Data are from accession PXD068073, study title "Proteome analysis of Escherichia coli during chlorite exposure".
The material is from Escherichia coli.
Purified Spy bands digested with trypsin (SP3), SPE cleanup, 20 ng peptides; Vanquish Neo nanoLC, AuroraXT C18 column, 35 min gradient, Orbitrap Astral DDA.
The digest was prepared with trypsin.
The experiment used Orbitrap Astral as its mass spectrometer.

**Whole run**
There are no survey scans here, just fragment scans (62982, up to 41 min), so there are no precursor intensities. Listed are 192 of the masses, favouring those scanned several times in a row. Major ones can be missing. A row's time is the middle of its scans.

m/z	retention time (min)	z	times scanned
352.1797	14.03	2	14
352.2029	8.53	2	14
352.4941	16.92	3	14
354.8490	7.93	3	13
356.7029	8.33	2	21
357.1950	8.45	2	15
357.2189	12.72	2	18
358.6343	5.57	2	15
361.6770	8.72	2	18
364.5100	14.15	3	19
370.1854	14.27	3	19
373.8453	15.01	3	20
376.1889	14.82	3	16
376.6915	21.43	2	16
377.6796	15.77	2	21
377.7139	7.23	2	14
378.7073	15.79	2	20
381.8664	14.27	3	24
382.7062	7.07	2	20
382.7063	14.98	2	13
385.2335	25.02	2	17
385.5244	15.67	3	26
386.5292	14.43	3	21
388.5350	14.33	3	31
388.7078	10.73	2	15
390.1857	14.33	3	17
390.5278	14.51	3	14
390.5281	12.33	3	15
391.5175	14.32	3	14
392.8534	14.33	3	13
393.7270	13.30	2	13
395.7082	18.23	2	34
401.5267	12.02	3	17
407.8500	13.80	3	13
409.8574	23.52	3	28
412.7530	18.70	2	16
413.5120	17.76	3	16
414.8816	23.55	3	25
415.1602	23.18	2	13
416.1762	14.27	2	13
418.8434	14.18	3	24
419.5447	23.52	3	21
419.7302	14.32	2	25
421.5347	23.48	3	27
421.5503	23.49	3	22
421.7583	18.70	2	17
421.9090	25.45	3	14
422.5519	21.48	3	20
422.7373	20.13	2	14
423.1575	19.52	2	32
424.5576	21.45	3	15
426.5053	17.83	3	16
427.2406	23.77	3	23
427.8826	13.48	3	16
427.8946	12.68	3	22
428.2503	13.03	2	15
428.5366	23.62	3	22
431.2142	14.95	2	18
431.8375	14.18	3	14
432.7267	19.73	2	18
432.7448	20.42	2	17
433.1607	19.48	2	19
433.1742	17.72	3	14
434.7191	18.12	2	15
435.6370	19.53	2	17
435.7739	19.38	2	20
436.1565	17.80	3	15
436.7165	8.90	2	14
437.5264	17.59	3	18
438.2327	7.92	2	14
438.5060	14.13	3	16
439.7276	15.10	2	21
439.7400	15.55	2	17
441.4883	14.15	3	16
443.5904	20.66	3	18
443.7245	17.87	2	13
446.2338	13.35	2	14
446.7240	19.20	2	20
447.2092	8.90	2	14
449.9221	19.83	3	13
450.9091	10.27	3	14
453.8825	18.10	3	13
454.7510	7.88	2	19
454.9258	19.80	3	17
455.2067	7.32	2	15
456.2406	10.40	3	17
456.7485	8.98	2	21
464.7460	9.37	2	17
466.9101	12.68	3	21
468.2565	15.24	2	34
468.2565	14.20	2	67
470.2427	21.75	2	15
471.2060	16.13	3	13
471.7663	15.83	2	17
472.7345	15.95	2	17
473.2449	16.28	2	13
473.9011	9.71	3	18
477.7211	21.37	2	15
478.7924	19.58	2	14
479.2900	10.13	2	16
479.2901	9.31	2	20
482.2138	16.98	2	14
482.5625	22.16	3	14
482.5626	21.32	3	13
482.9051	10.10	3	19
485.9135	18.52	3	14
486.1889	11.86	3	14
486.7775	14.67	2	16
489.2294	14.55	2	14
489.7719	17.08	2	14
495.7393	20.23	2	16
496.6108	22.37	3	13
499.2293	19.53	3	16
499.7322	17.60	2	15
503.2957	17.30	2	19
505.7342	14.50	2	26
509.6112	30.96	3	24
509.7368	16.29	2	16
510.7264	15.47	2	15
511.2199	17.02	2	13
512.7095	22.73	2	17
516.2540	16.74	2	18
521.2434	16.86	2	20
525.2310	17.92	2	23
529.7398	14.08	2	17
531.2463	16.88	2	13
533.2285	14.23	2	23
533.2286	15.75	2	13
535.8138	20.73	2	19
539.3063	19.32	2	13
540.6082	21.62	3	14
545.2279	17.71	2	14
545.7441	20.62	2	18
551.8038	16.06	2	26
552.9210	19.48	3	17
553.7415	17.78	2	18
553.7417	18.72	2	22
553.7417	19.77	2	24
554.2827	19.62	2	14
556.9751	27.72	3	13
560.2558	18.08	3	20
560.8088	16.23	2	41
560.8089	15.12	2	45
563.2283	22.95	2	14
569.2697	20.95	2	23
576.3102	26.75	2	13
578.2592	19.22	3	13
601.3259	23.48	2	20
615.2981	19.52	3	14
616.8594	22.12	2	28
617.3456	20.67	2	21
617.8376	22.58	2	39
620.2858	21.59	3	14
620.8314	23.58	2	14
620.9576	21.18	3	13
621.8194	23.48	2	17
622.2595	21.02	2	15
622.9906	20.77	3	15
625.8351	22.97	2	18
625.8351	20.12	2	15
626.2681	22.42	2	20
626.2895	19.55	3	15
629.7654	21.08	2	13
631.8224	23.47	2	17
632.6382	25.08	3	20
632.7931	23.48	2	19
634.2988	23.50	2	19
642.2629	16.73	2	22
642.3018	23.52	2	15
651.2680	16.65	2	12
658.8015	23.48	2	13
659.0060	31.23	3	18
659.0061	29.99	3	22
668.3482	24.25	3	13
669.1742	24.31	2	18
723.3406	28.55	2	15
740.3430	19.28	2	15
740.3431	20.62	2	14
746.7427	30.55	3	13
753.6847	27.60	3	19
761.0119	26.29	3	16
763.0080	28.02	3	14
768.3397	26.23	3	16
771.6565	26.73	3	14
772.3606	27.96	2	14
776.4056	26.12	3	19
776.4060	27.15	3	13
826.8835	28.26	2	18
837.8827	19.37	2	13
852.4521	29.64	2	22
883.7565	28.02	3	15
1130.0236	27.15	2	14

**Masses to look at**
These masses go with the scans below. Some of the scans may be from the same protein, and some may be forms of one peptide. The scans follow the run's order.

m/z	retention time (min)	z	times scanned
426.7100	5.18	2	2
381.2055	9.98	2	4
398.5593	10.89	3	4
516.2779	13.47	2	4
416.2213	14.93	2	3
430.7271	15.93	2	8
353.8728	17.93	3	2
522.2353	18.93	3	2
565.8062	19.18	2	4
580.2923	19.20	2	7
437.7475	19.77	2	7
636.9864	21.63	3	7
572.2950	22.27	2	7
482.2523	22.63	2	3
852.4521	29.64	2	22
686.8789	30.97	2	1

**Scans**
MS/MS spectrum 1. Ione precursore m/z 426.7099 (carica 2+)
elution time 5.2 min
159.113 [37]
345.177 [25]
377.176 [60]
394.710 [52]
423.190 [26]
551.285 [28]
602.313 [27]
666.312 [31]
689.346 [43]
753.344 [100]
Proposed peptide: VSDKM(ox)EK - 99%
Annotated peaks: 423.190 [y(3)], 551.285 [y(4)], 666.312 [y(5)], 753.344 [y(6)], 377.176 [y(6)²⁺], 602.313 [y(5)-CH4SO], 689.346 [y(6)-CH4SO], 345.177 [y(6)-CH4SO²⁺], 159.113 [a(2)], 394.710 [prec-CH4SO²⁺]

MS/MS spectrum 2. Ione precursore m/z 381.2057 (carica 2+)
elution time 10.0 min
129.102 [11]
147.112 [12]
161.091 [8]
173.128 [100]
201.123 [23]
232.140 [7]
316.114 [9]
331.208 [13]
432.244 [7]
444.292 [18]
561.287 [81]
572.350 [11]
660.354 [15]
Proposed peptide: TVEDAVK - 85% / another sequence or form - 15%
Annotated peaks: 147.112 [y(1)], 432.244 [y(4)], 561.287 [y(5)], 660.354 [y(6)], 201.123 [b(2)], 129.102 [y(1)-H2O], 173.128 [a(2)], 316.114 [EDA internal]

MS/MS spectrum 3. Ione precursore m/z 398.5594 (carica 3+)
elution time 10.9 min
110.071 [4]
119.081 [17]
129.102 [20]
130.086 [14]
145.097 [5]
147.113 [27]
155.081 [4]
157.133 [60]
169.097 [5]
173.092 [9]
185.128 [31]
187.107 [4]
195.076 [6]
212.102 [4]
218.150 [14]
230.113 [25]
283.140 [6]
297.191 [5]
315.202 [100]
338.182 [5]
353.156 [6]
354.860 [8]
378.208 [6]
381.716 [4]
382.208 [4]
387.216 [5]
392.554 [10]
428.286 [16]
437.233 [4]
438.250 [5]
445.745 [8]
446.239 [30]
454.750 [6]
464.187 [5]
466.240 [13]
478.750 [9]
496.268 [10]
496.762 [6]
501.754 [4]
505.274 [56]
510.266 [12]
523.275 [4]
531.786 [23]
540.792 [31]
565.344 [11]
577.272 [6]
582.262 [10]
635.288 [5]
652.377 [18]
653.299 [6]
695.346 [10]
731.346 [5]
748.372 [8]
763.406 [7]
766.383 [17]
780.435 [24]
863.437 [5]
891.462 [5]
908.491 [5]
Proposed peptide: LATQQSHIPAK - 99%
Annotated peaks: 147.113 [y(1)], 218.150 [y(2)], 315.202 [y(3)], 428.286 [y(4)], 565.344 [y(5)], 652.377 [y(6)], 780.435 [y(7)], 908.491 [y(8)], 454.750 [y(8)²⁺], 505.274 [y(9)²⁺], 540.792 [y(10)²⁺], 185.128 [b(2)], 766.383 [b(7)], 129.102 [y(1)-H2O], 130.086 [y(1)-NH3], 297.191 [y(3)-H2O], 763.406 [y(7)-NH3], 381.716 [y(7)-H2O²⁺], 382.208 [y(7)-NH3²⁺], 891.462 [y(8)-NH3], 445.745 [y(8)-H2O²⁺], 446.239 [y(8)-NH3²⁺], 496.268 [y(9)-H2O²⁺], 496.762 [y(9)-NH3²⁺], 531.786 [y(10)-H2O²⁺], 748.372 [b(7)-H2O], 157.133 [a(2)], 392.554 [prec-H2O³⁺], 145.097 [AT-CO internal], 155.081 [AT-H2O internal], 169.097 [PA internal], 173.092 [AT internal], 212.102 [TQ-H2O internal], 230.113 [TQ internal], 338.182 [SHI internal], 353.156 [QSH internal], 466.240 [QSHI internal], 110.071 [imm. H]

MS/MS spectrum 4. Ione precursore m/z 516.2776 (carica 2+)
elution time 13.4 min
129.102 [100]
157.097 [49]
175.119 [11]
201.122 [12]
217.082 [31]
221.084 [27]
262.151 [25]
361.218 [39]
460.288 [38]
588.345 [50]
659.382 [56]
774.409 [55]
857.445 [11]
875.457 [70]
Proposed peptide: GVTDAQVVSR - 99%
Annotated peaks: 175.119 [y(1)], 262.151 [y(2)], 361.218 [y(3)], 460.288 [y(4)], 588.345 [y(5)], 659.382 [y(6)], 774.409 [y(7)], 875.457 [y(8)], 157.097 [b(2)], 129.102 [a(2)], 201.122 [VT internal], 217.082 [TD internal]

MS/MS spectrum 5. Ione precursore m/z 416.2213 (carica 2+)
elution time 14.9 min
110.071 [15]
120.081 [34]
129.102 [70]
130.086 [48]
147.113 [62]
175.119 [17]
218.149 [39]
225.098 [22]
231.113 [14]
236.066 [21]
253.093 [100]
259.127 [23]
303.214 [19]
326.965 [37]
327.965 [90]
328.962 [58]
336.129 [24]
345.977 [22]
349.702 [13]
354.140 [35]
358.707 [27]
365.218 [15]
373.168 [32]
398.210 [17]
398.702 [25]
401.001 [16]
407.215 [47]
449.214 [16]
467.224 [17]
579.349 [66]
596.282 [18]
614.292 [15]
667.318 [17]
Proposed peptide: DHTLFAK - 99%
Annotated peaks: 147.113 [y(1)], 218.149 [y(2)], 365.218 [y(3)], 579.349 [y(5)], 358.707 [y(6)²⁺], 253.093 [b(2)], 354.140 [b(3)], 467.224 [b(4)], 614.292 [b(5)], 129.102 [y(1)-H2O], 130.086 [y(1)-NH3], 349.702 [y(6)-H2O²⁺], 336.129 [b(3)-H2O], 449.214 [b(4)-H2O], 596.282 [b(5)-H2O], 667.318 [b(6)-H2O], 225.098 [a(2)], 407.215 [prec-H2O²⁺], 110.071 [imm. H], 120.081 [imm. F]

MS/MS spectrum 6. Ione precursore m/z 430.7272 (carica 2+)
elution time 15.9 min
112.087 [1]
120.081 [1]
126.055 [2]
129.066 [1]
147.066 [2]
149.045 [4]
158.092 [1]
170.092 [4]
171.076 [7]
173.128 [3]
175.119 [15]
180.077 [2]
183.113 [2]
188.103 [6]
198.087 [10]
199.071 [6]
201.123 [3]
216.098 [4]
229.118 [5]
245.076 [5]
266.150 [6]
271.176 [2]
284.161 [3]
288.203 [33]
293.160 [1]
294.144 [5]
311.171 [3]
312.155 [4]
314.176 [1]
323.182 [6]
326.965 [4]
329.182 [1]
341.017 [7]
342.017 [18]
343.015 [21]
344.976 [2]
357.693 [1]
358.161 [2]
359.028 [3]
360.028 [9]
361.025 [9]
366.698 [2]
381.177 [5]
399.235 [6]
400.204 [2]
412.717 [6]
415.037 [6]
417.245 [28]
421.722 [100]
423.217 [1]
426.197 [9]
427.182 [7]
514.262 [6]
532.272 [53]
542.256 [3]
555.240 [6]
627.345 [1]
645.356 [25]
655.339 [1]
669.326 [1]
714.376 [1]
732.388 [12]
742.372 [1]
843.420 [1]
Proposed peptide: QSLDELR - 99%
Annotated peaks: 175.119 [y(1)], 288.203 [y(2)], 417.245 [y(3)], 532.272 [y(4)], 645.356 [y(5)], 323.182 [y(5)²⁺], 732.388 [y(6)], 366.698 [y(6)²⁺], 216.098 [b(2)], 329.182 [b(3)], 158.092 [y(1)-NH3], 271.176 [y(2)-NH3], 399.235 [y(3)-H2O], 514.262 [y(4)-H2O], 627.345 [y(5)-H2O], 314.176 [y(5)-H2O²⁺], 714.376 [y(6)-H2O], 357.693 [y(6)-H2O²⁺], 198.087 [b(2)-H2O], 199.071 [b(2)-NH3], 311.171 [b(3)-H2O], 312.155 [b(3)-NH3], 426.197 [b(4)-H2O], 427.182 [b(4)-NH3], 555.240 [b(5)-H2O], 188.103 [a(2)], 421.722 [prec-H2O²⁺], 173.128 [SL-CO internal], 183.113 [SL-H2O internal], 201.123 [SL internal], 229.118 [LD internal], 245.076 [DE internal], 358.161 [LDE internal], 112.087 [imm. R-NH3]

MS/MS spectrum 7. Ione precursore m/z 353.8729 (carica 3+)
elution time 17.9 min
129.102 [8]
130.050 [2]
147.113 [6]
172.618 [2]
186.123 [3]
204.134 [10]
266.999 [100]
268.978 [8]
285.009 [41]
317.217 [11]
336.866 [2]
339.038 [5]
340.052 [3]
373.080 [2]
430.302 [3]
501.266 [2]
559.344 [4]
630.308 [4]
Proposed peptide: GKSVEEILGK - 99%
Annotated peaks: 147.113 [y(1)], 204.134 [y(2)], 317.217 [y(3)], 430.302 [y(4)], 559.344 [y(5)], 186.123 [b(2)], 501.266 [b(5)], 630.308 [b(6)], 129.102 [y(1)-H2O]

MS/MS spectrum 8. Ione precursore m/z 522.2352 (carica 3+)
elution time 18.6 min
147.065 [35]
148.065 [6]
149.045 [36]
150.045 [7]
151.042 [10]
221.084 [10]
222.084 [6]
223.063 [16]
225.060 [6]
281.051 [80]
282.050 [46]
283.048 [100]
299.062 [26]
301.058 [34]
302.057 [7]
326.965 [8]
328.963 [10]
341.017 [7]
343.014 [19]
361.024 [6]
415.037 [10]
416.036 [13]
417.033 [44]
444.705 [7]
Proposed peptide: unknown

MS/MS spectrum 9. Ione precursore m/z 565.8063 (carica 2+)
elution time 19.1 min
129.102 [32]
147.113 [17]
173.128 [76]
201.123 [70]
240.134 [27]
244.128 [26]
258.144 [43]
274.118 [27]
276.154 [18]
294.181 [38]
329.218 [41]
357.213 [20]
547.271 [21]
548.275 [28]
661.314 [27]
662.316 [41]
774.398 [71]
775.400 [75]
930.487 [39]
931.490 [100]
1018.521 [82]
Proposed peptide: LSGVLNGVDEK - 99%
Annotated peaks: 147.113 [y(1)], 276.154 [y(2)], 547.271 [y(5)], 661.314 [y(6)], 774.398 [y(7)], 930.487 [y(9)], 201.123 [b(2)], 258.144 [b(3)], 357.213 [b(4)], 129.102 [y(1)-H2O], 240.134 [b(3)-H2O], 173.128 [a(2)], 329.218 [a(4)], 244.128 [SGV internal]

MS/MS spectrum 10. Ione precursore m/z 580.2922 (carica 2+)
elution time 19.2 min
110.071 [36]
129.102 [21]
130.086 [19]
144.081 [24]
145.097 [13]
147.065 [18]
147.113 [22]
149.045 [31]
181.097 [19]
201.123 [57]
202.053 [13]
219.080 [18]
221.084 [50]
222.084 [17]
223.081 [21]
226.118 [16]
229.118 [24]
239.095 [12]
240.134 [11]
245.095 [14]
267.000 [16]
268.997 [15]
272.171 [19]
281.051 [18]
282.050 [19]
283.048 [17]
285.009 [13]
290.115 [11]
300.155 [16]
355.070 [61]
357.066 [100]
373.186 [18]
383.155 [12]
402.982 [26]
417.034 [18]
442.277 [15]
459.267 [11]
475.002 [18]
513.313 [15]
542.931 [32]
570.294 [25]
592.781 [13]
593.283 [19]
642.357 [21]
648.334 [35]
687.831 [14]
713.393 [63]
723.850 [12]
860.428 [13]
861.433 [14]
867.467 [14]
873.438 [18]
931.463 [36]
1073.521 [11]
Proposed peptide: DIAM(ox)AEAGIPR - 99%
Annotated peaks: 272.171 [y(2)], 442.277 [y(4)], 513.313 [y(5)], 642.357 [y(6)], 713.393 [y(7)], 860.428 [y(8)], 931.463 [y(9)], 229.118 [b(2)], 300.155 [b(3)], 867.467 [y(9)-CH4SO], 201.123 [a(2)], 290.115 [AM(ox)A internal], 861.433 [y(8) isotope]

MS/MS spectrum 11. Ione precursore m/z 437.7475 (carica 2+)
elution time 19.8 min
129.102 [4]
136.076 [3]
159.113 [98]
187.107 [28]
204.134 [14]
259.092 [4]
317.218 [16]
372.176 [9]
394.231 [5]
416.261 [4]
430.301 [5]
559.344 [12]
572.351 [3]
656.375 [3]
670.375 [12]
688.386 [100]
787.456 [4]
Against scan 7, the neutral mass is about 185.12 Da lighter. Recurring here: that scan's y(2), y(3), y(4) and y(5).
Proposed peptide: SVEEILGK - 99%
Annotated peaks: 204.134 [y(2)], 317.218 [y(3)], 430.301 [y(4)], 559.344 [y(5)], 688.386 [y(6)], 787.456 [y(7)], 394.231 [y(7)²⁺], 187.107 [b(2)], 129.102 [y(1)-H2O], 670.375 [y(6)-H2O], 159.113 [a(2)], 259.092 [EE internal], 372.176 [EEI internal]

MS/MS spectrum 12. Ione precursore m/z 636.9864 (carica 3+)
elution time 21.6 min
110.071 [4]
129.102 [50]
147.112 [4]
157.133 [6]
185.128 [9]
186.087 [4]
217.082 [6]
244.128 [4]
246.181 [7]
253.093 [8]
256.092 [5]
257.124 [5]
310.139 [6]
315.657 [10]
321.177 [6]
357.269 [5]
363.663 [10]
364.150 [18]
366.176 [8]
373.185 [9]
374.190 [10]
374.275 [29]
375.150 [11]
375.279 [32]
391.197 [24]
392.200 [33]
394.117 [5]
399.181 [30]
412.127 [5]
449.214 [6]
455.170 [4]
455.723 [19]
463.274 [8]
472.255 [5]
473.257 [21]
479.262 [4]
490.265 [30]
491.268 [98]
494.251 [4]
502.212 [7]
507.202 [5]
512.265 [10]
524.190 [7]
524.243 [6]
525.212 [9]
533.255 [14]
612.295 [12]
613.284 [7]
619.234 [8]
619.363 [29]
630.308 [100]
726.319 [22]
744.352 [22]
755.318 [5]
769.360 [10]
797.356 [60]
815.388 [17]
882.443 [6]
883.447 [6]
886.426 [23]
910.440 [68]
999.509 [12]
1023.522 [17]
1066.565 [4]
Proposed peptide: RYEYNALLAANPPDSSK - 99%
Annotated peaks: 147.112 [y(1)], 321.177 [y(3)], 533.255 [y(5)], 630.308 [y(6)], 315.657 [y(6)²⁺], 744.352 [y(7)], 815.388 [y(8)], 886.426 [y(9)], 999.509 [y(10)], 449.214 [b(3)], 726.319 [b(5)], 363.663 [b(5)²⁺], 797.356 [b(6)], 399.181 [b(6)²⁺], 910.440 [b(7)], 455.723 [b(7)²⁺], 1023.522 [b(8)], 512.265 [b(8)²⁺], 129.102 [y(1)-H2O], 612.295 [y(6)-H2O], 613.284 [y(6)-NH3], 769.360 [a(6)], 882.443 [a(7)], 157.133 [AL-CO internal], 185.128 [AL internal], 186.087 [NA internal], 257.124 [AAN internal], 310.139 [PPD internal], 883.447 [a(7) isotope]

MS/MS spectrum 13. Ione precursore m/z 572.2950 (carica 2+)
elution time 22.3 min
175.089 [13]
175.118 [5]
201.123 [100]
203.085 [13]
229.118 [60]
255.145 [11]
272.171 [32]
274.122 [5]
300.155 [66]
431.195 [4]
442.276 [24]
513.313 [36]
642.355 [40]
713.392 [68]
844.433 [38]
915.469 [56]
Compared with scan 10, the neutral mass is about 15.99 Da lighter. Recurring here: scan 10's b(2), b(3), y(2), y(4), y(5), y(6) and y(7). Shifted by that mass: that scan's y(8) to 844.433, y(9) to 915.469.
Proposed peptide: DIAMAEAGIPR - 99%
Annotated peaks: 175.118 [y(1)], 272.171 [y(2)], 442.276 [y(4)], 513.313 [y(5)], 642.355 [y(6)], 713.392 [y(7)], 844.433 [y(8)], 915.469 [y(9)], 229.118 [b(2)], 300.155 [b(3)], 431.195 [b(4)], 255.145 [y(2)-NH3], 201.123 [a(2)], 175.089 [AM-CO internal], 203.085 [AM internal], 274.122 [AMA internal]

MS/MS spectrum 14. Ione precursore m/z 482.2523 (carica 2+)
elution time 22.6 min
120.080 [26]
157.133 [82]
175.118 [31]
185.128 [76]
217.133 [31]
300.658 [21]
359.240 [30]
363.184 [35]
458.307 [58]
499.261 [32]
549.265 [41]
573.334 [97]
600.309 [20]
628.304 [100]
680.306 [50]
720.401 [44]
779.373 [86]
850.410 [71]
Proposed peptide: IAVMWSEK - 99%
Annotated peaks: 363.184 [y(3)], 549.265 [y(4)], 680.306 [y(5)], 779.373 [y(6)], 850.410 [y(7)], 185.128 [b(2)], 157.133 [a(2)]

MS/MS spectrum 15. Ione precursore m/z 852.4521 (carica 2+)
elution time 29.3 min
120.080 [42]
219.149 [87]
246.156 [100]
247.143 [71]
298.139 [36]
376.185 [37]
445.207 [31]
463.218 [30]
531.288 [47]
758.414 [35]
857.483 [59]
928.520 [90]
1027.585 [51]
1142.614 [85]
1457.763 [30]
Proposed peptide: FVESVDVAVNLGIDAR - 99%
Annotated peaks: 246.156 [y(2)], 531.288 [y(5)], 758.414 [y(7)], 857.483 [y(8)], 928.520 [y(9)], 1027.585 [y(10)], 1142.614 [y(11)], 1457.763 [y(14)], 247.143 [b(2)], 376.185 [b(3)], 463.218 [b(4)], 445.207 [b(4)-H2O], 219.149 [a(2)], 120.080 [imm. F]

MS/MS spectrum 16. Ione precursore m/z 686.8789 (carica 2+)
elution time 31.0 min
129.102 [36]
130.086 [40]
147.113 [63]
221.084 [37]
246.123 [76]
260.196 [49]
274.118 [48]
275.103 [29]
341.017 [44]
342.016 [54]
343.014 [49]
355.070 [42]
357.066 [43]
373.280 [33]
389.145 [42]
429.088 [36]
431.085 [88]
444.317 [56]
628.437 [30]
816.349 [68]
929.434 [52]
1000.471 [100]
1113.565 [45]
Proposed peptide: QYD(-h2o)INEAIALLK - 50% / QYDINE(-h2o)AIALLK - 40%
Annotated peaks for the leading candidate: 147.113 [y(1)], 260.196 [y(2)], 373.280 [y(3)], 444.317 [y(4)], 628.437 [y(6)], 389.145 [b(3)], 816.349 [b(7)], 929.434 [b(8)], 1000.471 [b(9)], 1113.565 [b(10)], 129.102 [y(1)-H2O], 130.086 [y(1)-NH3], 274.118 [b(2)-H2O], 275.103 [b(2)-NH3]

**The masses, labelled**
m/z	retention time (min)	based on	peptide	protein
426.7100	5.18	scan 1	VSDKM(ox)EK	rpsQ
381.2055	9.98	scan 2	TVEDAVK	ihfB
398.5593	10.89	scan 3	LATQQSHIPAK	ihfB
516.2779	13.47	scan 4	GVTDAQVVSR	glgA
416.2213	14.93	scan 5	DHTLFAK	rpmA
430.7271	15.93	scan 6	QSLDELR	zraP
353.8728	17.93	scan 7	GKSVEEILGK	rpsE
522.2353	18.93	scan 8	unassigned	-
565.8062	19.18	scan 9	LSGVLNGVDEK	glgA
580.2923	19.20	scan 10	DIAM(ox)AEAGIPR	zraP
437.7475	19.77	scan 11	SVEEILGK	rpsE
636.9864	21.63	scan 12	RYEYNALLAANPPDSSK	zraP
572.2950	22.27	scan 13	DIAMAEAGIPR	zraP
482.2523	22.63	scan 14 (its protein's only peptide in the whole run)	IAVMWSEK	ivy (rests on one peptide)
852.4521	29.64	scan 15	FVESVDVAVNLGIDAR	rplA
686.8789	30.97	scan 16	QYD(-h2o)INEAIALLK (site uncertain)	rplA

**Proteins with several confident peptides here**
- Scans 2 and 3: 2 peptides of Integration host factor subunit beta (ihfB, P0A6Y3). These scans cover residues 10-27 of its 94 residues.
- Scans 4 and 9: 2 peptides of Glycogen synthase (glgA, P0A6V0). These scans cover residues 50-59 and 241-251 of its 477 residues.
- Scans 6, 10, 12 and 13: 3 peptides of Signaling pathway modulator ZraP (zraP, P0AAB0). These scans cover residues 70-86, 99-105 and 109-119 of its 141 residues.
- Scans 7 and 11: 2 peptides of Small ribosomal subunit protein uS5 (rpsE, P0A7W3). These scans cover residues 158-167 of its 167 residues.
- Scans 15 and 16: 2 peptides of Large ribosomal subunit protein uL1 (rplA, P0A7L2). These scans cover residues 20-31 and 38-53 of its 234 residues.